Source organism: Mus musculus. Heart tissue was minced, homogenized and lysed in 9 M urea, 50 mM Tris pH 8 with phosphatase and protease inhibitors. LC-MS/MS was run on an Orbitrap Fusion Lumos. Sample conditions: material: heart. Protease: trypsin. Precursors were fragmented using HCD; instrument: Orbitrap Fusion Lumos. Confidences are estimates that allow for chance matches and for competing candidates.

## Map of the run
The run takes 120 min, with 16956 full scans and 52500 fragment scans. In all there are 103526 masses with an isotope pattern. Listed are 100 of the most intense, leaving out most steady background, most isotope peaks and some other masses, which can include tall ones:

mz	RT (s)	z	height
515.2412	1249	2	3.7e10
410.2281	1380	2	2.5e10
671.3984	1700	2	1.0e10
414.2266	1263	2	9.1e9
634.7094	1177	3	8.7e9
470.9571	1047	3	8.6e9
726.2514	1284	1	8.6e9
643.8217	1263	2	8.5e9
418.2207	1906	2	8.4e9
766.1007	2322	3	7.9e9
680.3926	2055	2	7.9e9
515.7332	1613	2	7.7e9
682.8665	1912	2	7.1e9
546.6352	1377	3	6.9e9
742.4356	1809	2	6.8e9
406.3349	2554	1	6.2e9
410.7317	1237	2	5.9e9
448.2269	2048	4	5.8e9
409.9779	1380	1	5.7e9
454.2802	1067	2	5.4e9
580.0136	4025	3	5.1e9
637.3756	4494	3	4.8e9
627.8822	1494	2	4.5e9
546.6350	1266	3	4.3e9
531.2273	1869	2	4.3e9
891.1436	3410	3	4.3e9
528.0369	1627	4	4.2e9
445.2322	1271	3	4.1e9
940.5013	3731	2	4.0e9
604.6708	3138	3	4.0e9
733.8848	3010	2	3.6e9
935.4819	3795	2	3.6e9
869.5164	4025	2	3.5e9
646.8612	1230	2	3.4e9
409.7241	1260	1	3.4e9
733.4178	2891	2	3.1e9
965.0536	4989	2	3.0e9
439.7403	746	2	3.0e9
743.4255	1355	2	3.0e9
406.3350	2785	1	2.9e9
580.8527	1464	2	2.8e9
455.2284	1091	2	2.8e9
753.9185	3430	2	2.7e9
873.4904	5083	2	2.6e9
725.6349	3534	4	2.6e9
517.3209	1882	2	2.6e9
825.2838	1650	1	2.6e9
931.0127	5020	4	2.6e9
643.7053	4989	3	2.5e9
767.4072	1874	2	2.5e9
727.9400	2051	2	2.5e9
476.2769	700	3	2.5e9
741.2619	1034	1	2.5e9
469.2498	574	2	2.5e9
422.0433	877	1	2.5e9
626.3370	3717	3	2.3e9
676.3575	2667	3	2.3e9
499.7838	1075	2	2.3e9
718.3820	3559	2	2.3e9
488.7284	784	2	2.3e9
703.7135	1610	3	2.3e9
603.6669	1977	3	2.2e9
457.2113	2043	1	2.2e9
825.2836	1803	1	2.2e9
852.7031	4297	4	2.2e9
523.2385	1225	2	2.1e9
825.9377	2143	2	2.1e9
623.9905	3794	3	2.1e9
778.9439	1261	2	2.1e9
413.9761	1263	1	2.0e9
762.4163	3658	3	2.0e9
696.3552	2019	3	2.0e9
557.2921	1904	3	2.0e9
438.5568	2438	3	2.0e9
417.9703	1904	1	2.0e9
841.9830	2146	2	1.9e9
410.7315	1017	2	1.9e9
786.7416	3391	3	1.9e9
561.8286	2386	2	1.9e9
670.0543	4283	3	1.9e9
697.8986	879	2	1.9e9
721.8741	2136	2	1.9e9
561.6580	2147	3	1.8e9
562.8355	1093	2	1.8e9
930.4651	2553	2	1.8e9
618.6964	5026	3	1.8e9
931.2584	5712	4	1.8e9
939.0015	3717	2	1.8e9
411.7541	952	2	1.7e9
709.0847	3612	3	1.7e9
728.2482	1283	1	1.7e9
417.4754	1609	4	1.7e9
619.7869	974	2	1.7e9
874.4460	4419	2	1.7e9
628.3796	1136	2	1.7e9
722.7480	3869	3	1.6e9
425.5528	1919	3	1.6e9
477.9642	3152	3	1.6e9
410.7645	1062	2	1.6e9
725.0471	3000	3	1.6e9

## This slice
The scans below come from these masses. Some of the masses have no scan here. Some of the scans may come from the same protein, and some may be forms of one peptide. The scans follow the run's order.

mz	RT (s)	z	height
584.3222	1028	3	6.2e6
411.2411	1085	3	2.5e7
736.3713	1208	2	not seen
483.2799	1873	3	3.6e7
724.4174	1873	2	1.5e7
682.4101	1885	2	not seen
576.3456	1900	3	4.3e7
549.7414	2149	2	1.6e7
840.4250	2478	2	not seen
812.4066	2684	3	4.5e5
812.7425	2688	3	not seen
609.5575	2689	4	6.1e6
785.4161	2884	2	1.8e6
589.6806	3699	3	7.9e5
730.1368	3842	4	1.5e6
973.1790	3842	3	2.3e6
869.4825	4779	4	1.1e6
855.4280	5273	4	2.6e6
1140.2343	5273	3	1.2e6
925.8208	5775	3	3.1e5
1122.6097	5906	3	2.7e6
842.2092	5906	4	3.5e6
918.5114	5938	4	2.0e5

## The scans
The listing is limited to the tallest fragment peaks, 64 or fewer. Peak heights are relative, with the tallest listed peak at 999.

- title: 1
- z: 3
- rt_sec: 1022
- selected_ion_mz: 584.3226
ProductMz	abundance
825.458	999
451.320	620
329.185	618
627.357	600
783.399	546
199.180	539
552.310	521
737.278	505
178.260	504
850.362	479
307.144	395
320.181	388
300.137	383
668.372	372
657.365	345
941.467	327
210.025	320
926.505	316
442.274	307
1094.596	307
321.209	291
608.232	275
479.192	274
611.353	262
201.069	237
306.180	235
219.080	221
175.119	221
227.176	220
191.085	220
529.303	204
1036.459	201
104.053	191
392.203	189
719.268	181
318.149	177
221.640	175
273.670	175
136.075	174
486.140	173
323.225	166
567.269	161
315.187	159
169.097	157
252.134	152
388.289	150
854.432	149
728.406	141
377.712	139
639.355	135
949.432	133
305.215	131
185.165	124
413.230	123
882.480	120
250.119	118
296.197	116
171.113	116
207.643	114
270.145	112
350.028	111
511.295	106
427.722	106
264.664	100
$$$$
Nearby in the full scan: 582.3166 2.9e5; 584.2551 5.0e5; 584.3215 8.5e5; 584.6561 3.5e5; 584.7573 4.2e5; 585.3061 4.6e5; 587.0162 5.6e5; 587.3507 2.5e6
Ions assigned:
| m/z | ion |
|---|---|
| 175.119 | y(1) +R |
| 627.357 | y(5) |
| 728.406 | y(6) +T |
| 1094.596 | y(10) |
| 442.274 | b(1) +(+304.21)-H |
| 221.640 | b(1)²⁺ |
| 529.303 | b(2) +S |
| 657.365 | b(3) +Q |
| 329.185 | b(3)²⁺ |
| 377.712 | b(4)²⁺ +P |
| 825.458 | b(5) +A |
| 413.230 | b(5)²⁺ |
| 926.505 | b(6) +T |
| 511.295 | b(2)-H2O |
| 639.355 | b(3)-H2O |
| 320.181 | b(3)-H2O²⁺ |
| 252.134 | int(PAT-H2O) |
| 270.145 | int(PAT) |
| 305.215 | cleaved tag |
Proposed sequence: (+304.21)-HSQPATPTPLQNR
Posterior probability: 99%
From: PDZ and LIM domain protein 7 (Pdlim7, Q3TJD7)

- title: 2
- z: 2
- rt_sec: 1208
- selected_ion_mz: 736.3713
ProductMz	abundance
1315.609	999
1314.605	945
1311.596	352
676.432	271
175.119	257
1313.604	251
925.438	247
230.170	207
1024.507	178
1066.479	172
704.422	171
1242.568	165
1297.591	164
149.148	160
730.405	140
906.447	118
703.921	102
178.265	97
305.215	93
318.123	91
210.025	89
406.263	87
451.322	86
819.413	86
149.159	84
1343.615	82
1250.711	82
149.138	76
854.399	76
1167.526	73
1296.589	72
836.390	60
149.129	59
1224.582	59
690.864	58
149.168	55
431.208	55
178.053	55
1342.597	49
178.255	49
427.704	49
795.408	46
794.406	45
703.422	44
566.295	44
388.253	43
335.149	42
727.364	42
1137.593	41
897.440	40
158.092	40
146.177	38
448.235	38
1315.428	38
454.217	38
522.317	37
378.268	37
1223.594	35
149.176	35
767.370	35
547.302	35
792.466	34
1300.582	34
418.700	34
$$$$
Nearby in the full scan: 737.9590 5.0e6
Ions assigned:
| m/z | ion |
|---|---|
| 175.119 | y(1) +R |
| 335.149 | y(2) +C(+57.02) |
| 448.235 | y(3) +L |
| 547.302 | y(4) +V |
| 819.413 | y(8) |
| 906.447 | y(9) +S |
| 1066.479 | y(10) +C(+57.02) |
| 406.263 | b(1) +(+304.21)-T |
| 566.295 | b(2) +C(+57.02) |
| 767.370 | b(5) +SGG |
| 854.399 | b(6) +S |
| 925.438 | b(7) +A |
| 1024.507 | b(8) +V |
| 1137.593 | b(9) +L |
| 158.092 | y(1)-NH3 |
| 318.123 | y(2)-NH3 |
| 431.208 | y(3)-NH3 |
| 836.390 | b(6)-H2O |
| 378.268 | a(1) |
| 897.440 | a(7) |
| 727.364 | prec-H2O²⁺ |
| 305.215 | cleaved tag |
Proposed sequence: (+304.21)-TC(+57.02)SGGSAVLC(+57.02)R
Posterior probability: 99%
From: Prosaposin (Psap, Q61207)

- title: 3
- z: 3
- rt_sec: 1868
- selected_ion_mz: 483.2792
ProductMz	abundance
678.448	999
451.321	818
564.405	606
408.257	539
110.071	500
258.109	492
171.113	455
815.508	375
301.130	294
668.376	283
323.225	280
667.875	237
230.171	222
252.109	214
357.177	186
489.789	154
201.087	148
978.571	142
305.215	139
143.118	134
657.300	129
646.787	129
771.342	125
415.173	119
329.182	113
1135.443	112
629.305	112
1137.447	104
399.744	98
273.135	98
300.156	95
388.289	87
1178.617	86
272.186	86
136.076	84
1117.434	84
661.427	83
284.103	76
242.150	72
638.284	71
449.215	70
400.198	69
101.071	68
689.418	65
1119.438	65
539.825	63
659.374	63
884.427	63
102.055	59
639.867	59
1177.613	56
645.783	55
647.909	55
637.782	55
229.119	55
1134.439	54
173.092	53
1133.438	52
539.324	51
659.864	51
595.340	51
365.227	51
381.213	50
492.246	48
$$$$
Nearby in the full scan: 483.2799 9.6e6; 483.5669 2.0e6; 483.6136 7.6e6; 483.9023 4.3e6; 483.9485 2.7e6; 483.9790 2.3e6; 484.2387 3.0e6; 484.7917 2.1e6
Ions assigned:
| m/z | ion |
|---|---|
| 451.321 | y(1) +K(+304.21) |
| 564.405 | y(2) +L |
| 678.448 | y(3) +N |
| 815.508 | y(4) +H |
| 408.257 | y(4)²⁺ |
| 978.571 | y(5) +Y |
| 489.789 | y(5)²⁺ |
| 539.324 | y(6)²⁺ +V |
| 667.875 | y(9)²⁺ +GAE |
| 171.113 | b(2) +IG |
| 242.150 | b(3) +A |
| 884.427 | b(8) |
| 661.427 | y(3)-NH3 |
| 399.744 | y(4)-NH3²⁺ |
| 143.118 | a(2) |
| 173.092 | int(AE-CO) |
| 201.087 | int(AE) |
| 229.119 | int(EV) |
| 252.109 | int(HN) |
| 258.109 | int(GAE) |
| 273.135 | int(YH-CO) |
| 300.156 | int(AEV) |
| 301.130 | int(YH) |
| 357.177 | int(GAEV) |
| 400.198 | int(VYH) |
| 415.173 | int(YHN) |
| 102.055 | immonium E |
| 110.071 | immonium H |
| 136.076 | immonium Y |
| 305.215 | cleaved tag |
| 539.825 | y(6)²⁺ 13C |
| 668.376 | y(9)²⁺ 13C |
Proposed sequence: IGAEVYHNLK(+304.21)
Posterior probability: 99%
From: Alpha-enolase (Eno1, P17182)

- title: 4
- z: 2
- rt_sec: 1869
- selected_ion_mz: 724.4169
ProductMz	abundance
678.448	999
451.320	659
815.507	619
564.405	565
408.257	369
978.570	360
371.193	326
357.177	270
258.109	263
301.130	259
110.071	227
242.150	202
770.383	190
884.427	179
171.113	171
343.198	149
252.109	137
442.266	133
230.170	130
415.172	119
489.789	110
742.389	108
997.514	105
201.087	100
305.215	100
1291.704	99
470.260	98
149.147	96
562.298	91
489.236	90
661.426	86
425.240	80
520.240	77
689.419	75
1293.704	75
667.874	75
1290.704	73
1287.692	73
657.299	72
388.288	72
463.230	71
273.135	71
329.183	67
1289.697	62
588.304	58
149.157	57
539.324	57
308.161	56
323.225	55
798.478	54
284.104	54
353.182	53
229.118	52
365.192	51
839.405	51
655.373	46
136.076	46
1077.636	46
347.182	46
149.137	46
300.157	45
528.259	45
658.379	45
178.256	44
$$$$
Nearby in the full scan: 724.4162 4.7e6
Same neutral mass as scan 3, at another charge and at about the same time. Recurring here: scan 3's y(1), y(2), y(3), y(4), y(5), y(5)²⁺, y(6)²⁺ and y(9)²⁺.
Ions assigned:
| m/z | ion |
|---|---|
| 451.320 | y(1) +K(+304.21) |
| 564.405 | y(2) +L |
| 678.448 | y(3) +N |
| 815.507 | y(4) +H |
| 978.570 | y(5) +Y |
| 489.789 | y(5)²⁺ |
| 1077.636 | y(6) +V |
| 539.324 | y(6)²⁺ |
| 667.874 | y(9)²⁺ +GAE |
| 171.113 | b(2) +IG |
| 242.150 | b(3) +A |
| 371.193 | b(4) +E |
| 470.260 | b(5) +V |
| 770.383 | b(7) +YH |
| 884.427 | b(8) +N |
| 997.514 | b(9) +L |
| 661.426 | y(3)-NH3 |
| 798.478 | y(4)-NH3 |
| 353.182 | b(4)-H2O |
| 343.198 | a(4) |
| 442.266 | a(5) |
| 742.389 | a(7) |
| 201.087 | int(AE) |
| 229.118 | int(EV) |
| 252.109 | int(HN) |
| 258.109 | int(GAE) |
| 273.135 | int(YH-CO) |
| 300.157 | int(AEV) |
| 301.130 | int(YH) |
| 357.177 | int(GAEV) |
| 365.192 | int(HNL) |
| 415.172 | int(YHN) |
| 528.259 | int(YHNL) |
| 110.071 | immonium H |
| 136.076 | immonium Y |
| 305.215 | cleaved tag |
Proposed sequence: IGAEVYHNLK(+304.21)
Posterior probability: 99%
From: Alpha-enolase (Eno1, P17182)

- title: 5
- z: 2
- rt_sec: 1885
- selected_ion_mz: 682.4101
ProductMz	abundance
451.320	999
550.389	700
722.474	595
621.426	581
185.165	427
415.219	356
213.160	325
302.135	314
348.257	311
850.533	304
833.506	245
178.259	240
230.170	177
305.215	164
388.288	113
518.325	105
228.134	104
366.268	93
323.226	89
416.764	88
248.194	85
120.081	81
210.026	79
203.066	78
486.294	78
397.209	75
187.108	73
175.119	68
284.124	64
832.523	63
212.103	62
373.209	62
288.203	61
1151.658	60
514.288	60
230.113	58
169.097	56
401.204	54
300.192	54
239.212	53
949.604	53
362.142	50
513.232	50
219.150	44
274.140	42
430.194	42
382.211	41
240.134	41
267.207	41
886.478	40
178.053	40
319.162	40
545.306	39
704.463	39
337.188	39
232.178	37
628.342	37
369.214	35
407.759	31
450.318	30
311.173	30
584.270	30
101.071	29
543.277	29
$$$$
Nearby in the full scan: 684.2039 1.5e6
Ions assigned:
| m/z | ion |
|---|---|
| 451.320 | y(1) +K(+304.21) |
| 550.389 | y(2) +V |
| 621.426 | y(3) +A |
| 722.474 | y(4) +T |
| 850.533 | y(5) +Q |
| 949.604 | y(6) +V |
| 1151.658 | y(8) +SD |
| 213.160 | b(2) +LV |
| 300.192 | b(3) +S |
| 415.219 | b(4) +D |
| 514.288 | b(5) +V |
| 704.463 | y(4)-H2O |
| 832.523 | y(5)-H2O |
| 833.506 | y(5)-NH3 |
| 416.764 | y(5)-H2O²⁺ |
| 397.209 | b(4)-H2O |
| 185.165 | a(2) |
| 486.294 | a(5) |
| 169.097 | int(VS-H2O) |
| 187.108 | int(VS) |
| 203.066 | int(SD) |
| 212.103 | int(QT-H2O) |
| 228.134 | int(VQ) |
| 230.113 | int(QT) |
| 284.124 | int(VSD-H2O) |
| 302.135 | int(VSD) |
| 401.204 | int(VSDV) |
| 430.194 | int(SDVQ) |
| 101.071 | immonium Q |
| 305.215 | cleaved tag |
Proposed sequence: LVSDVQTAVK(+304.21)
Posterior probability: 99%
From: Prosaposin (Psap, Q61207)

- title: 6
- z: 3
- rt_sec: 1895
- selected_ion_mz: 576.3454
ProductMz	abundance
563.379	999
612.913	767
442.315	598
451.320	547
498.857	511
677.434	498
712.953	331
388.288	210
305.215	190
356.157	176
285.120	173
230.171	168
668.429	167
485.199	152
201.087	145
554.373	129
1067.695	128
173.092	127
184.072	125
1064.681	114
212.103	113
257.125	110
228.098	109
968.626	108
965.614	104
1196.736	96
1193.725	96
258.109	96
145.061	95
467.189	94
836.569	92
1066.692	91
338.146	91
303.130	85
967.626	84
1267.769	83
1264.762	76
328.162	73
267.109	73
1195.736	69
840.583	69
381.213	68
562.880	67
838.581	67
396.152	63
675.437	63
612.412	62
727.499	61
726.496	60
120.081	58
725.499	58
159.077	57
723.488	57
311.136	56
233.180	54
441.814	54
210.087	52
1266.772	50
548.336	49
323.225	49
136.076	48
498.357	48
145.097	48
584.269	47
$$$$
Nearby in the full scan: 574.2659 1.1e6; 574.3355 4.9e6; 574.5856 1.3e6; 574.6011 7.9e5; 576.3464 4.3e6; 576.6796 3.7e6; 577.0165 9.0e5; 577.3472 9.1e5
Ions assigned:
| m/z | ion |
|---|---|
| 451.320 | y(1) +K(+304.21) |
| 442.315 | y(2)²⁺ +K(+304.21) |
| 498.857 | y(3)²⁺ +L |
| 563.379 | y(4)²⁺ +E |
| 612.913 | y(5)²⁺ +V |
| 677.434 | y(6)²⁺ +E |
| 712.953 | y(7)²⁺ +A |
| 145.061 | b(2) +GS |
| 303.130 | b(4) +GT |
| 554.373 | y(4)-H2O²⁺ |
| 668.429 | y(6)-H2O²⁺ |
| 184.072 | b(3)-H2O |
| 285.120 | b(4)-H2O |
| 356.157 | b(5)-H2O |
| 485.199 | b(6)-H2O |
| 584.269 | b(7)-H2O |
| 145.097 | int(TA-CO) |
| 159.077 | int(GT) |
| 173.092 | int(TA) |
| 201.087 | int(AE) |
| 675.437 | int(ELK(+304.21)) |
| 305.215 | cleaved tag |
Proposed sequence: GSGTAEVELK(+304.21)K(+304.21)
Posterior probability: 99%
From: Pyruvate kinase PKM (Pkm, P52480)

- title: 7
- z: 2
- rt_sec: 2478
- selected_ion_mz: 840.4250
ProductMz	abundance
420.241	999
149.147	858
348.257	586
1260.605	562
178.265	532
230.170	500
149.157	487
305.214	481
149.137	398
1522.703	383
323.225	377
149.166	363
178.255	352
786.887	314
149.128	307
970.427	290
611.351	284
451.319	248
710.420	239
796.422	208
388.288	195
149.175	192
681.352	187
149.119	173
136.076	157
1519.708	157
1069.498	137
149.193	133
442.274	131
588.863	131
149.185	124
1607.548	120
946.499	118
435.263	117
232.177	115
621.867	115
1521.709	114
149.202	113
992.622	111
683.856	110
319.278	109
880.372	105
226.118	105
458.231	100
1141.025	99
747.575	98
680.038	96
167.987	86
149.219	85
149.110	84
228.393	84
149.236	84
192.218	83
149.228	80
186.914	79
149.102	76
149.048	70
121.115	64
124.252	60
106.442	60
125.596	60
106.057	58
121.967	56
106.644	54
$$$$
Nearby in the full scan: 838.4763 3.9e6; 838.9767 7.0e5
Ions assigned:
| m/z | ion |
|---|---|
| 451.319 | y(1) +K(+304.21) |
| 611.351 | y(2) +C(+57.02) |
| 710.420 | y(3) +V |
| 1260.605 | y(8) |
| 420.241 | b(1) +(+304.21)-N(+0.98) |
| 681.352 | b(4) +GGF |
| 970.427 | b(6) +C(+57.02)E |
| 1069.498 | b(7) +V |
| 305.214 | cleaved tag |
Proposed sequence: (+304.21)-N(+0.98)GGFC(+57.02)EVC(+57.02)K(+304.21)
Posterior probability: 99%
From: Prosaposin (Psap, Q61207)

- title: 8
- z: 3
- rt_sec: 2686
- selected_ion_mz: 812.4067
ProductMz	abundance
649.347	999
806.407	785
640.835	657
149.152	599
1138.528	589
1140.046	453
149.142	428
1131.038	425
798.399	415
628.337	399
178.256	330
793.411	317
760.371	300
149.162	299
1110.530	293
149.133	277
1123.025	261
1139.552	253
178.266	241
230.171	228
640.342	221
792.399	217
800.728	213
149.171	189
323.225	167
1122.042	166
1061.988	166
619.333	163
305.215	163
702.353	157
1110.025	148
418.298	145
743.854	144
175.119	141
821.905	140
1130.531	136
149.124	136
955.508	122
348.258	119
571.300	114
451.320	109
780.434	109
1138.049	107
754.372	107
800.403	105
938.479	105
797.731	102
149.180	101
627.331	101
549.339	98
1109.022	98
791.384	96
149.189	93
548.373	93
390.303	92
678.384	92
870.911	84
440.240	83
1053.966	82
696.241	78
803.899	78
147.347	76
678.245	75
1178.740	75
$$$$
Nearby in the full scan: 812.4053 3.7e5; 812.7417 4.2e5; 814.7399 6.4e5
Ions assigned:
| m/z | ion |
|---|---|
| 175.119 | y(1) +R |
| 702.353 | y(7) |
| 955.508 | y(9) +PR |
| 649.347 | y(11)²⁺ +WR |
| 821.905 | y(14)²⁺ +TED |
| 418.298 | b(1) +(+304.21)-L |
| 549.339 | b(2) +M |
| 678.384 | b(3) +E |
| 793.411 | b(4) +D |
| 1138.528 | b(7) +TED |
| 938.479 | y(9)-NH3 |
| 640.342 | y(11)-H2O²⁺ |
| 640.835 | y(11)-NH3²⁺ |
| 870.911 | y(15)-NH3²⁺ |
| 1122.042 | b(17)-H2O²⁺ |
| 390.303 | a(1) |
| 1110.530 | a(7) |
| 806.407 | prec-H2O³⁺ |
| 440.240 | int(WRP) |
| 305.215 | cleaved tag |
Proposed sequence: (+304.21)-LMEDTEDWRPRPGTGQSR
Posterior probability: 90%
From: PDZ and LIM domain protein 7 (Pdlim7, Q3TJD7)

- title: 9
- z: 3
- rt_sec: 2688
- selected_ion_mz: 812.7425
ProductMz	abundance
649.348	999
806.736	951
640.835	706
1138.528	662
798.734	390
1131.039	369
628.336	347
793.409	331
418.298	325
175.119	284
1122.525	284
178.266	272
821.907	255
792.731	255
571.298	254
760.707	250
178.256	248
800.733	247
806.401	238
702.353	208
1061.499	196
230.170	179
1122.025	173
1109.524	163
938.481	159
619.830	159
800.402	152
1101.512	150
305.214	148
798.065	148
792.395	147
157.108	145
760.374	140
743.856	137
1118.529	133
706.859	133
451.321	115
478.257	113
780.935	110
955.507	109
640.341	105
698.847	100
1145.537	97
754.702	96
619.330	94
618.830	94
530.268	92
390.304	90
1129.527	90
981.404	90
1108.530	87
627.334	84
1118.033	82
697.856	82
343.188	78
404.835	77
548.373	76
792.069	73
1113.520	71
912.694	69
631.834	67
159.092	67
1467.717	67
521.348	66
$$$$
Ions assigned:
| m/z | ion |
|---|---|
| 175.119 | y(1) +R |
| 702.353 | y(7) |
| 955.507 | y(9) +PR |
| 478.257 | y(9)²⁺ |
| 649.348 | y(11)²⁺ +WR |
| 706.859 | y(12)²⁺ +D |
| 821.907 | y(14)²⁺ +TE |
| 418.298 | b(1) +(+304.21)-L |
| 793.409 | b(4) +MED |
| 1138.528 | b(7) +TED |
| 157.108 | y(1)-H2O |
| 530.268 | y(5)-H2O |
| 938.481 | y(9)-NH3 |
| 640.341 | y(11)-H2O²⁺ |
| 640.835 | y(11)-NH3²⁺ |
| 697.856 | y(12)-H2O²⁺ |
| 390.304 | a(1) |
| 521.348 | a(2) |
| 806.401 | prec-H2O³⁺ |
| 806.736 | prec-NH3³⁺ |
| 343.188 | int(WR) |
| 159.092 | immonium W |
| 305.214 | cleaved tag |
Proposed sequence: (+304.21)-LMEDTEDWRPRPGTGQSR picked at isotope +1
Posterior probability: 90%
From: PDZ and LIM domain protein 7 (Pdlim7, Q3TJD7)

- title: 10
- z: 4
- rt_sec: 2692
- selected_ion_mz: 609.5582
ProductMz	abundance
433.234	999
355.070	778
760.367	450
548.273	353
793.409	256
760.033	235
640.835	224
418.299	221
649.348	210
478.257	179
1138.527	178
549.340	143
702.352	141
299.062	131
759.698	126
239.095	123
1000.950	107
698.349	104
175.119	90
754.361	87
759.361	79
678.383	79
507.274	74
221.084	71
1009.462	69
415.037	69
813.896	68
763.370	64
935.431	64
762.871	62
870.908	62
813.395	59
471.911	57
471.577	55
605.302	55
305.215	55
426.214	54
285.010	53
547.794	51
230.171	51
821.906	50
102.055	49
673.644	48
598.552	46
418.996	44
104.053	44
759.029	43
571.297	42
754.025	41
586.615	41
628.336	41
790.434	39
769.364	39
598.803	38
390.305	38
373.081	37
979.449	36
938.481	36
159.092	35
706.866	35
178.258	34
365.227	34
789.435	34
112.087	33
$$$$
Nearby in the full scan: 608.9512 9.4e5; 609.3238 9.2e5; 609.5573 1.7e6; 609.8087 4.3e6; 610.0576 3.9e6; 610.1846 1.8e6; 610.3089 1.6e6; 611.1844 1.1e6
The same neutral mass as scan 8, in a different charge state and at about the same time. Recurring here: that scan's b(2), b(3), b(4), b(7), y(1), y(7), y(11)²⁺ and y(14)²⁺.
Ions assigned:
| m/z | ion |
|---|---|
| 175.119 | y(1) +R |
| 605.302 | y(6) |
| 702.352 | y(7) +P |
| 478.257 | y(9)²⁺ +PR |
| 649.348 | y(11)²⁺ +WR |
| 433.234 | y(11)³⁺ |
| 706.866 | y(12)²⁺ +D |
| 471.577 | y(12)³⁺ |
| 821.906 | y(14)²⁺ +TE |
| 586.615 | y(15)³⁺ +D |
| 1009.462 | y(17)²⁺ +ME |
| 418.299 | b(1) +(+304.21)-L |
| 549.340 | b(2) +M |
| 678.383 | b(3) +E |
| 793.409 | b(4) +D |
| 1138.527 | b(7) +TED |
| 938.481 | y(9)-NH3 |
| 547.794 | y(10)-NH3²⁺ |
| 640.835 | y(11)-NH3²⁺ |
| 698.349 | y(12)-NH3²⁺ |
| 762.871 | y(13)-NH3²⁺ |
| 813.395 | y(14)-NH3²⁺ |
| 870.908 | y(15)-NH3²⁺ |
| 935.431 | y(16)-NH3²⁺ |
| 1000.950 | y(17)-NH3²⁺ |
| 390.305 | a(1) |
| 102.055 | immonium E |
| 104.053 | immonium M |
| 112.087 | immonium R-NH3 |
| 159.092 | immonium W |
| 305.215 | cleaved tag |
| 471.911 | y(12)³⁺ 13C |
| 763.370 | y(13)-NH3²⁺ 13C |
| 813.896 | y(14)-NH3²⁺ 13C |
Proposed sequence: (+304.21)-LMEDTEDWRPRPGTGQSR
Posterior probability: 99%
From: PDZ and LIM domain protein 7 (Pdlim7, Q3TJD7)

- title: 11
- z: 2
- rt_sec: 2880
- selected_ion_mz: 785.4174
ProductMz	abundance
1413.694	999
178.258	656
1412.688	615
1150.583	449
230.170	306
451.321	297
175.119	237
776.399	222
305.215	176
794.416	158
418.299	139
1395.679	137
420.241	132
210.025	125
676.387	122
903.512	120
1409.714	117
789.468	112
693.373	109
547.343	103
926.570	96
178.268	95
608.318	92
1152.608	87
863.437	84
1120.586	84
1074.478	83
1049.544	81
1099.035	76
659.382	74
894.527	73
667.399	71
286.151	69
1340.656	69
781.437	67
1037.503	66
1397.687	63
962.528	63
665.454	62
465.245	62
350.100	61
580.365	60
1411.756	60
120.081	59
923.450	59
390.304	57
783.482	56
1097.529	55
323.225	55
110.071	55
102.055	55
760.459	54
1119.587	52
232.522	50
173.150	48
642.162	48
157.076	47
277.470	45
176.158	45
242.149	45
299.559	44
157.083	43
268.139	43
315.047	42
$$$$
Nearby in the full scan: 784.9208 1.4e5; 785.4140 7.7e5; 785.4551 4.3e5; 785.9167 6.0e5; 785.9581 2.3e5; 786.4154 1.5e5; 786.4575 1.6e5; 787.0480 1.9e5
Ions assigned:
| m/z | ion |
|---|---|
| 175.119 | y(1) +R |
| 608.318 | y(5) |
| 794.416 | y(7) +SV |
| 923.450 | y(8) +E |
| 1037.503 | y(9) +N |
| 1150.583 | y(10) +L |
| 420.241 | b(1) +(+304.21)-D |
| 776.399 | b(4) +LNE |
| 863.437 | b(5) +S |
| 962.528 | b(6) +V |
| 1049.544 | b(7) +S |
| 1120.586 | b(8) +A |
| 286.151 | y(2)-NH3 |
| 102.055 | immonium E |
| 120.081 | immonium F |
| 305.215 | cleaved tag |
Proposed sequence: (+304.21)-DLNESVSAFQR
Posterior probability: 99%
From: V-type proton ATPase subunit a (Tcirg1, Q91W06)
Apparently also in the isolation window: (+304.21)-LEELNSEK(+304.21) (2+), giving y(1) 451.321, b(2) 547.343, y(2) 580.365, y(3) 667.399, b(3) 676.387, y(4) 781.437, b(4) 789.468, y(5) 894.527, b(5) 903.512, b(7) 1119.587, y(7) 1152.608

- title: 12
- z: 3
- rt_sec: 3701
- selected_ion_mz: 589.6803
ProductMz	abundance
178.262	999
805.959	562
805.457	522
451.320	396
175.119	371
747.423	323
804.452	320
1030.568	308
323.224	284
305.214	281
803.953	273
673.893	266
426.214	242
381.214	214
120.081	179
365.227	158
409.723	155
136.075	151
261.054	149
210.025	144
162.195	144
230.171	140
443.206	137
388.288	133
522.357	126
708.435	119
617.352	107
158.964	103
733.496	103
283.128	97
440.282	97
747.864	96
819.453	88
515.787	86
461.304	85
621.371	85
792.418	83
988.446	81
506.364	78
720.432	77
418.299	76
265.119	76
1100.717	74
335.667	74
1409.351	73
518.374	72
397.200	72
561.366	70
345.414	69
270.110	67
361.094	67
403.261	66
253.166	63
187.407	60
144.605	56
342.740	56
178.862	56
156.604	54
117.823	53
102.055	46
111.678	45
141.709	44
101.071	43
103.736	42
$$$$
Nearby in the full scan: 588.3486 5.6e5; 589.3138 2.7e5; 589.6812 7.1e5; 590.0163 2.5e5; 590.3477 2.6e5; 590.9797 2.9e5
Ions assigned:
| m/z | ion |
|---|---|
| 175.119 | y(1) +R |
| 621.371 | y(5) |
| 1030.568 | y(9) |
| 515.787 | y(9)²⁺ |
| 617.352 | b(8)²⁺ |
| 673.893 | b(9)²⁺ +L |
| 747.423 | b(10)²⁺ +F |
| 720.432 | b(3)-NH3 |
| 440.282 | a(1) |
| 120.081 | immonium F |
| 136.075 | immonium Y |
| 305.214 | cleaved tag |
Proposed sequence: (+304.21)-YLRPPNTSLFVR
Posterior probability: 70%
From: Serine/arginine-rich splicing factor 10 (Srsf10, Q9R0U0), if the peptide is right

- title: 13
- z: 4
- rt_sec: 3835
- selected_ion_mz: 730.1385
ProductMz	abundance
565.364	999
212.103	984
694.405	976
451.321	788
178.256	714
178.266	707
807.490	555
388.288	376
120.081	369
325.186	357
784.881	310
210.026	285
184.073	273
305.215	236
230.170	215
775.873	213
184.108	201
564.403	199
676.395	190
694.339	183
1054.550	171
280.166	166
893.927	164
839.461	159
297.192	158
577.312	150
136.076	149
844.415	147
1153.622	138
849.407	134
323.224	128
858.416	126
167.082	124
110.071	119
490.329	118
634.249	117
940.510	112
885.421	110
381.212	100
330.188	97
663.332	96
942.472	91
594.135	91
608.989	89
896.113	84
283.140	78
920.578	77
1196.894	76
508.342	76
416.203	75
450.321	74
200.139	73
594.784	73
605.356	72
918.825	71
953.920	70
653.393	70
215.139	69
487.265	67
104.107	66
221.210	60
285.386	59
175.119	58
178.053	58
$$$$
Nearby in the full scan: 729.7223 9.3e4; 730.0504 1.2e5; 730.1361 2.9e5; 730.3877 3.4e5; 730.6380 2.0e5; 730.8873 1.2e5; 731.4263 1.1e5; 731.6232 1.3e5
Ions assigned:
| m/z | ion |
|---|---|
| 451.321 | y(1) +K(+304.21) |
| 565.364 | y(2) +N |
| 694.405 | y(3) +E |
| 807.490 | y(4) +L |
| 920.578 | y(5) +I |
| 918.825 | y(21)³⁺ |
| 653.393 | b(3) +YGK(+304.21) |
| 839.461 | b(5) +DA |
| 940.510 | b(6) +T |
| 1054.550 | b(7) +N |
| 1153.622 | b(8) +V |
| 577.312 | b(8)²⁺ |
| 663.332 | b(10)²⁺ +GD |
| 784.881 | b(13)²⁺ +EGG |
| 858.416 | b(14)²⁺ +F |
| 893.927 | b(15)²⁺ +A |
| 942.472 | b(16)²⁺ +P |
| 676.395 | y(3)-H2O |
| 775.873 | b(13)-H2O²⁺ |
| 849.407 | b(14)-H2O²⁺ |
| 885.421 | b(15)-NH3²⁺ |
| 184.108 | int(PN-CO) |
| 212.103 | int(PN) |
| 283.140 | int(APN) |
| 325.186 | int(PNI) |
| 490.329 | int(GK(+304.21)) |
| 605.356 | int(GK(+304.21)D) |
| 120.081 | immonium F |
| 136.076 | immonium Y |
| 305.215 | cleaved tag |
Proposed sequence: YGK(+304.21)DATNVGDEGGFAPNILENK(+304.21)
Posterior probability: 99%
From: Alpha-enolase (Eno1, P17182)

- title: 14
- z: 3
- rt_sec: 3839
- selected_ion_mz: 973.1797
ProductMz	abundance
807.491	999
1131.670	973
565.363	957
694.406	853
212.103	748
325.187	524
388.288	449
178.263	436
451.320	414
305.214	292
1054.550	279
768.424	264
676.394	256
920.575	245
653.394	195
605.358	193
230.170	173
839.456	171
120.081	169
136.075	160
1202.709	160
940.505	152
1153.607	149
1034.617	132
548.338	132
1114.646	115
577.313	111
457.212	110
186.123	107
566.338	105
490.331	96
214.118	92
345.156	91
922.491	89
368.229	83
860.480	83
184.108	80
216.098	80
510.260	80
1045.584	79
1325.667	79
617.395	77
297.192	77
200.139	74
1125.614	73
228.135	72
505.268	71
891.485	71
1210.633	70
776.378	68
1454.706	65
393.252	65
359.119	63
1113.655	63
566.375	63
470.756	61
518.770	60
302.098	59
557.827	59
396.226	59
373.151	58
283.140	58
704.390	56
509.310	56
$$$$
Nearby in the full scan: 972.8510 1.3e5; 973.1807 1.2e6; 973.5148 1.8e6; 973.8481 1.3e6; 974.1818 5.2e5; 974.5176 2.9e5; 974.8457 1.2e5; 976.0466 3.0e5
The same neutral mass as scan 13, at another charge and at about the same time. Recurring here: scan 13's b(7), b(8), b(8)²⁺, y(1), y(2), y(3), y(4) and y(5).
Ions assigned:
| m/z | ion |
|---|---|
| 451.320 | y(1) +K(+304.21) |
| 565.363 | y(2) +N |
| 694.406 | y(3) +E |
| 807.491 | y(4) +L |
| 920.575 | y(5) +I |
| 1034.617 | y(6) +N |
| 1131.670 | y(7) +P |
| 566.338 | y(7)²⁺ |
| 1202.709 | y(8) +A |
| 653.394 | b(3) +YGK(+304.21) |
| 768.424 | b(4) +D |
| 839.456 | b(5) +A |
| 940.505 | b(6) +T |
| 470.756 | b(6)²⁺ |
| 1054.550 | b(7) +N |
| 1153.607 | b(8) +V |
| 577.313 | b(8)²⁺ |
| 1210.633 | b(9) +G |
| 1325.667 | b(10) +D |
| 1454.706 | b(11) +E |
| 548.338 | y(2)-NH3 |
| 676.394 | y(3)-H2O |
| 1113.655 | y(7)-H2O |
| 1114.646 | y(7)-NH3 |
| 557.827 | y(7)-NH3²⁺ |
| 922.491 | b(6)-H2O |
| 518.770 | b(7)-H2O²⁺ |
| 184.108 | int(PN-CO) |
| 186.123 | int(NV-CO) |
| 200.139 | int(NI-CO) |
| 212.103 | int(PN) |
| 214.118 | int(NV) |
| 216.098 | int(TN) |
| 228.135 | int(NI) |
| 283.140 | int(APN) |
| 302.098 | int(GDE) |
| 325.187 | int(PNI) |
| 359.119 | int(GDEG) |
| 396.226 | int(APNI) |
| 490.331 | int(GK(+304.21)) |
| 605.358 | int(GK(+304.21)D) |
| 120.081 | immonium F |
| 136.075 | immonium Y |
| 305.214 | cleaved tag |
Proposed sequence: YGK(+304.21)DATNVGDEGGFAPNILENK(+304.21)
Posterior probability: 99%
From: Alpha-enolase (Eno1, P17182)

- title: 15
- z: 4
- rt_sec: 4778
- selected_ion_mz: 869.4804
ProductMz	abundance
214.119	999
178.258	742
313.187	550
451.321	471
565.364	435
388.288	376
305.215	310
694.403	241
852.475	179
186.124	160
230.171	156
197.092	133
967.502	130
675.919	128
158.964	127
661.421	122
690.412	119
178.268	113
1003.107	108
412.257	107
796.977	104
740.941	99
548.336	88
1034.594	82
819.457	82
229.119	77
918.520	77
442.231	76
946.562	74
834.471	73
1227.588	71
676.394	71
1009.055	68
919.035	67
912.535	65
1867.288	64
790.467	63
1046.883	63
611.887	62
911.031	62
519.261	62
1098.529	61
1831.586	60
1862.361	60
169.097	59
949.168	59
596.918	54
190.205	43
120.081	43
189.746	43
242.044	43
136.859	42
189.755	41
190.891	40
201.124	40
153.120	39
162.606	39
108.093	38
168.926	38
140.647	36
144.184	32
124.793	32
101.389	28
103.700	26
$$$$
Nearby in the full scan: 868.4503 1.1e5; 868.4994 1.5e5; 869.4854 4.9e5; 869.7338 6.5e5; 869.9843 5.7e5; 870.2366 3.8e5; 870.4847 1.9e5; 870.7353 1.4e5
Ions assigned:
| m/z | ion |
|---|---|
| 451.321 | y(1) +K(+304.21) |
| 565.364 | y(2) +N |
| 694.403 | y(3) +E |
| 852.475 | y(5) +GT |
| 967.502 | y(6) +D |
| 1227.588 | y(8) +EM |
| 1009.055 | y(12)²⁺ |
| 214.119 | b(2) +VN |
| 313.187 | b(3) +V |
| 412.257 | b(4) +V |
| 548.336 | y(2)-NH3 |
| 676.394 | y(3)-H2O |
| 834.471 | y(5)-H2O |
| 197.092 | b(2)-NH3 |
| 186.124 | a(2) |
| 201.124 | int(VE-CO) |
| 229.119 | int(VE) |
| 442.231 | int(NVVE) |
| 661.421 | int(K(+304.21)ID) |
| 690.412 | int(QEK(+304.21)) |
| 790.467 | int(EK(+304.21)ID) |
| 819.457 | int(EQEK(+304.21)) |
| 305.215 | cleaved tag |
Proposed sequence: VNVVEQEK(+304.21)IDK(+304.21)LMIEMDGTENK(+304.21)
Posterior probability: 99%
From: Alpha-enolase (Eno1, P17182)

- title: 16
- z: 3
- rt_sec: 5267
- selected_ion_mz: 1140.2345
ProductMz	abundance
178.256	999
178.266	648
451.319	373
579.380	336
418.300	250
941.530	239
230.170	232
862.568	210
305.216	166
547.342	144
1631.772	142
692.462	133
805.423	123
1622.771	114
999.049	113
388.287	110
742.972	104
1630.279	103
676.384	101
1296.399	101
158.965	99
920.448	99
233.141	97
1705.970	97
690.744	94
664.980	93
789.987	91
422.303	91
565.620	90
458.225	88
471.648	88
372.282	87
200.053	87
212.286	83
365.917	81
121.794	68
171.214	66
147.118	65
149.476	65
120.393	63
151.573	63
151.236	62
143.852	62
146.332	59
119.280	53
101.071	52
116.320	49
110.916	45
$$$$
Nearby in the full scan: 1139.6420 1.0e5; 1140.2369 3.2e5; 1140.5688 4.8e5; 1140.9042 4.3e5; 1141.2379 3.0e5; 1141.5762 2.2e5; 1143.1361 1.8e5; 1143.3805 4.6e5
Ions assigned:
| m/z | ion |
|---|---|
| 451.319 | y(1) +K(+304.21) |
| 579.380 | y(2) +Q |
| 692.462 | y(3) +I |
| 862.568 | y(5) +GL |
| 941.530 | y(14)²⁺ |
| 999.049 | y(15)²⁺ +D |
| 418.300 | b(1) +(+304.21)-L |
| 547.342 | b(2) +E |
| 676.384 | b(3) +E |
| 805.423 | b(4) +E |
| 920.448 | b(5) +D |
| 101.071 | immonium Q |
| 305.216 | cleaved tag |
Proposed sequence: (+304.21)-LEEEDEDEEDGERGC(+57.02)TFLVGLIQK(+304.21)
Posterior probability: 90%
From: Calpain-2 catalytic subunit (Capn2, O08529)

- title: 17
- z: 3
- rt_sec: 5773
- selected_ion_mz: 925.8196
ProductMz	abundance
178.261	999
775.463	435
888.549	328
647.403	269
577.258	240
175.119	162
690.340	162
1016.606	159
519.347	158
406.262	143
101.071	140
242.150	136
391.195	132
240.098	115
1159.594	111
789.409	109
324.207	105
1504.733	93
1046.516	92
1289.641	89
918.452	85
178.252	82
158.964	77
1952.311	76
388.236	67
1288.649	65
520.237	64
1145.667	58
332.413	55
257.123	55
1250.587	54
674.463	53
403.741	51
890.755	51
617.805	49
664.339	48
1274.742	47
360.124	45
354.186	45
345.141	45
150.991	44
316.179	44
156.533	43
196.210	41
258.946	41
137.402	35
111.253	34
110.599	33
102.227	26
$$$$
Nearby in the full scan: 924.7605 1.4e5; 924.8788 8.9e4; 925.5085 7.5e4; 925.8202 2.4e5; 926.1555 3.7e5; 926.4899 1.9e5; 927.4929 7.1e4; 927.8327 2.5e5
Ions assigned:
| m/z | ion |
|---|---|
| 175.119 | y(1) +R |
| 391.195 | y(3) +TD |
| 520.237 | y(4) +E |
| 577.258 | y(5) +G |
| 690.340 | y(6) +L |
| 789.409 | y(7) +V |
| 918.452 | y(8) +E |
| 1046.516 | y(9) +Q |
| 1159.594 | y(10) +L |
| 1288.649 | y(11) +E |
| 406.262 | b(1) +(+304.21)-T |
| 519.347 | b(2) +L |
| 647.403 | b(3) +Q |
| 775.463 | b(4) +Q |
| 888.549 | b(5) +L |
| 1016.606 | b(6) +Q |
| 242.150 | int(LQ) |
| 257.123 | int(QQ) |
| 345.141 | int(SQE) |
| 101.071 | immonium Q |
Proposed sequence: (+304.21)-TLQQLQQQSQELQEVLGETDR
Posterior probability: 99%
From: V-type proton ATPase subunit a (Tcirg1, Q91W06)

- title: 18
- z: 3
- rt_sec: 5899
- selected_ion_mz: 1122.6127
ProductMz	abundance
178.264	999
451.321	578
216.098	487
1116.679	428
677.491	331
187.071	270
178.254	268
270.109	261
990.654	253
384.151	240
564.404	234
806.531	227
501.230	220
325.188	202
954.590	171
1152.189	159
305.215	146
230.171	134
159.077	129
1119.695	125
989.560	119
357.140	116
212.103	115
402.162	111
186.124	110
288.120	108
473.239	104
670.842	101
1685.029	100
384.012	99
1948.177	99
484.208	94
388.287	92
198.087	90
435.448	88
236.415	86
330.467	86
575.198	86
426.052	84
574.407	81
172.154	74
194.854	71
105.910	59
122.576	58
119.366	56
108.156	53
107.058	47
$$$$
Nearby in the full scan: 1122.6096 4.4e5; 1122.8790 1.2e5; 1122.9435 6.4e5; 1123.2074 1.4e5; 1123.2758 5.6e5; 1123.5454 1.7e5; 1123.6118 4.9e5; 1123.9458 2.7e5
Ions assigned:
| m/z | ion |
|---|---|
| 451.321 | y(1) +K(+304.21) |
| 564.404 | y(2) +L |
| 677.491 | y(3) +L |
| 806.531 | y(4) +E |
| 990.654 | y(6) +AL |
| 1119.695 | y(7) +E |
| 954.590 | y(11)²⁺ |
| 1116.679 | y(14)²⁺ +PNI |
| 1152.189 | y(15)²⁺ +A |
| 187.071 | b(2) +DA |
| 288.120 | b(3) +T |
| 402.162 | b(4) +N |
| 501.230 | b(5) +V |
| 270.109 | b(3)-H2O |
| 384.151 | b(4)-H2O |
| 484.208 | b(5)-NH3 |
| 159.077 | a(2) |
| 473.239 | a(5) |
| 198.087 | int(TN-H2O) |
| 212.103 | int(PN) |
| 216.098 | int(TN) |
| 325.188 | int(PNI) |
| 305.215 | cleaved tag |
Proposed sequence: DATNVGDEGGFAPNILENK(+304.21)EALELLK(+304.21)
Posterior probability: 99%
From: Alpha-enolase (Eno1, P17182)

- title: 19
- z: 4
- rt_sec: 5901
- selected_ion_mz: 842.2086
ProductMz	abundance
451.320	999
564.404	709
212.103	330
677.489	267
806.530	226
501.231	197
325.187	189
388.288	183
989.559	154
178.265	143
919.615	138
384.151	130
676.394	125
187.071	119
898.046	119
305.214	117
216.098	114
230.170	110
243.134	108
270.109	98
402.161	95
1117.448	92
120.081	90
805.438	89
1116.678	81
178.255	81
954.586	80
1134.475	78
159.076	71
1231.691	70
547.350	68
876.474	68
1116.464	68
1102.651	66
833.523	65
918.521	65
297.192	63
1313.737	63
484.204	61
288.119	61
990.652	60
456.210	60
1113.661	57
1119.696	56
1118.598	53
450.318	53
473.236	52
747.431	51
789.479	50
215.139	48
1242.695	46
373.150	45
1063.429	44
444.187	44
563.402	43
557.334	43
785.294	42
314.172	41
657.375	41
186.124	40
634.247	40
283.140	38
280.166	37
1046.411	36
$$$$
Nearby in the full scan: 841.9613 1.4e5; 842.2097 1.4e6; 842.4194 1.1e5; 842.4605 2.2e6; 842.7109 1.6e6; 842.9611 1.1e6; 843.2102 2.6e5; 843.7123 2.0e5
Same neutral mass as scan 18, at another charge and at about the same time. The peaks in common include scan 18's y(1), y(2), y(3), y(4), y(6), y(7), y(11)²⁺ and y(14)²⁺.
Ions assigned:
| m/z | ion |
|---|---|
| 451.320 | y(1) +K(+304.21) |
| 564.404 | y(2) +L |
| 677.489 | y(3) +L |
| 806.530 | y(4) +E |
| 919.615 | y(5) +L |
| 990.652 | y(6) +A |
| 1119.696 | y(7) +E |
| 833.523 | y(9)²⁺ +NK(+304.21) |
| 898.046 | y(10)²⁺ +E |
| 954.586 | y(11)²⁺ +L |
| 1116.678 | y(14)²⁺ +PNI |
| 187.071 | b(2) +DA |
| 288.119 | b(3) +T |
| 402.161 | b(4) +N |
| 501.231 | b(5) +V |
| 1063.429 | b(11) |
| 1134.475 | b(12) +A |
| 270.109 | b(3)-H2O |
| 384.151 | b(4)-H2O |
| 484.204 | b(5)-NH3 |
| 785.294 | b(8)-NH3 |
| 1046.411 | b(11)-NH3 |
| 1116.464 | b(12)-H2O |
| 1117.448 | b(12)-NH3 |
| 159.076 | a(2) |
| 473.236 | a(5) |
| 212.103 | int(PN) |
| 215.139 | int(LE-CO) |
| 216.098 | int(TN) |
| 243.134 | int(LE) |
| 283.140 | int(APN) |
| 314.172 | int(EAL) |
| 325.187 | int(PNI) |
| 547.350 | int(NK(+304.21)) |
| 676.394 | int(ENK(+304.21)) |
| 747.431 | int(NK(+304.21)EA) |
| 789.479 | int(LENK(+304.21)) |
| 805.438 | int(ENK(+304.21)E) |
| 120.081 | immonium F |
| 305.214 | cleaved tag |
Proposed sequence: DATNVGDEGGFAPNILENK(+304.21)EALELLK(+304.21)
Posterior probability: 99%
From: Alpha-enolase (Eno1, P17182)

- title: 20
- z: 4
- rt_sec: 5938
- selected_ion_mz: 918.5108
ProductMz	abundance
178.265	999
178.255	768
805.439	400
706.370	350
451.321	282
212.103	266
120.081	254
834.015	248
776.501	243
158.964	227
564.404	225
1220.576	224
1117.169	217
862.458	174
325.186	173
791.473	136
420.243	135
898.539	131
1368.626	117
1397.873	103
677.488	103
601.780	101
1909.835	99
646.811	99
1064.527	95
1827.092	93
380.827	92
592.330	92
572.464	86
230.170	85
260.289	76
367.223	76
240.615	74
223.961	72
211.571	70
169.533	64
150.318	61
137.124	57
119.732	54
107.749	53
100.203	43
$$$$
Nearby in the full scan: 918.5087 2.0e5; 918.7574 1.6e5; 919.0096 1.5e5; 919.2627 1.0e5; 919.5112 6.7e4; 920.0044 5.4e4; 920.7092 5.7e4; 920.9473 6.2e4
Against scan 18, this peptide measures about 305.20 Da heavier. Recurring here: scan 18's y(1), y(2) and y(3).
Ions assigned:
| m/z | ion |
|---|---|
| 451.321 | y(1) +K(+304.21) |
| 564.404 | y(2) +L |
| 677.488 | y(3) +L |
| 776.501 | y(8)²⁺ |
| 834.015 | y(9)²⁺ +N(+0.98) |
| 898.539 | y(10)²⁺ +E |
| 1117.169 | y(14)²⁺ |
| 420.243 | b(1) +(+304.21)-D |
| 592.330 | b(3) +AT |
| 706.370 | b(4) +N |
| 805.439 | b(5) +V |
| 862.458 | b(6) +G |
| 1220.576 | b(10) |
| 212.103 | int(PN) |
| 325.186 | int(PNI) |
| 120.081 | immonium F |
Proposed sequence: (+304.21)-DATNVGDEGGFAPNILEN(+0.98)K(+304.21)EALELLK(+304.21)
Posterior probability: 98%
From: Alpha-enolase (Eno1, P17182)

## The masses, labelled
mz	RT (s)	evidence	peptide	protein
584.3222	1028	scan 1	(+304.21)-HSQPATPTPLQNR	Pdlim7
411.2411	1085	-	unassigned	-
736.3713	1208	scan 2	(+304.21)-TC(+57.02)SGGSAVLC(+57.02)R	Psap
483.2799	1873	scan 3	IGAEVYHNLK(+304.21)	Eno1
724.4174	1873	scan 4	IGAEVYHNLK(+304.21)	Eno1
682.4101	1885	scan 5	LVSDVQTAVK(+304.21)	Psap
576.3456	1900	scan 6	GSGTAEVELK(+304.21)K(+304.21)	Pkm
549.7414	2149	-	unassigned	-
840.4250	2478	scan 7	(+304.21)-N(+0.98)GGFC(+57.02)EVC(+57.02)K(+304.21)	Psap
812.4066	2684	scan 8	(+304.21)-LMEDTEDWRPRPGTGQSR	Pdlim7
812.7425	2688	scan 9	(+304.21)-LMEDTEDWRPRPGTGQSR picked at isotope +1	Pdlim7
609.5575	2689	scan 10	(+304.21)-LMEDTEDWRPRPGTGQSR	Pdlim7
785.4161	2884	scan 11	(+304.21)-DLNESVSAFQR	Tcirg1
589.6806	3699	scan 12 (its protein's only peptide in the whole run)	(+304.21)-YLRPPNTSLFVR (uncertain)	Srsf10, if the peptide is right (rests on one peptide)
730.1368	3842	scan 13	YGK(+304.21)DATNVGDEGGFAPNILENK(+304.21)	Eno1
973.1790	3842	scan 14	YGK(+304.21)DATNVGDEGGFAPNILENK(+304.21)	Eno1
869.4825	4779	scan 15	VNVVEQEK(+304.21)IDK(+304.21)LMIEMDGTENK(+304.21)	Eno1
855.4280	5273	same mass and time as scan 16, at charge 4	(+304.21)-LEEEDEDEEDGERGC(+57.02)TFLVGLIQK(+304.21)	Capn2
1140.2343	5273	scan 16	(+304.21)-LEEEDEDEEDGERGC(+57.02)TFLVGLIQK(+304.21)	Capn2
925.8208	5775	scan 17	(+304.21)-TLQQLQQQSQELQEVLGETDR	Tcirg1
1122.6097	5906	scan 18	DATNVGDEGGFAPNILENK(+304.21)EALELLK(+304.21)	Eno1
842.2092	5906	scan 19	DATNVGDEGGFAPNILENK(+304.21)EALELLK(+304.21)	Eno1
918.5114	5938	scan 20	(+304.21)-DATNVGDEGGFAPNILEN(+0.98)K(+304.21)EALELLK(+304.21)	Eno1

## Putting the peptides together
- Scans 1, 8, 9 and 10: 2 peptides of PDZ and LIM domain protein 7 (Pdlim7, Q3TJD7). These scans cover residues 148-165 and 246-258 of its 457 residues.
- Scans 2, 5 and 7: 3 peptides of Prosaposin (Psap, Q61207). These scans cover residues 24-34, 203-212 and 438-446 of its 557 residues.
- Scans 3, 4, 13, 14, 15, 18, 19 and 20: 4 peptides of Alpha-enolase (Eno1, P17182). These scans cover residues 82-103, 184-193 and 200-228 of its 434 residues.
- Scans 11 and 17: 2 peptides of V-type proton ATPase subunit a (Tcirg1, Q91W06). These scans cover residues 39-49 and 257-277 of its 834 residues.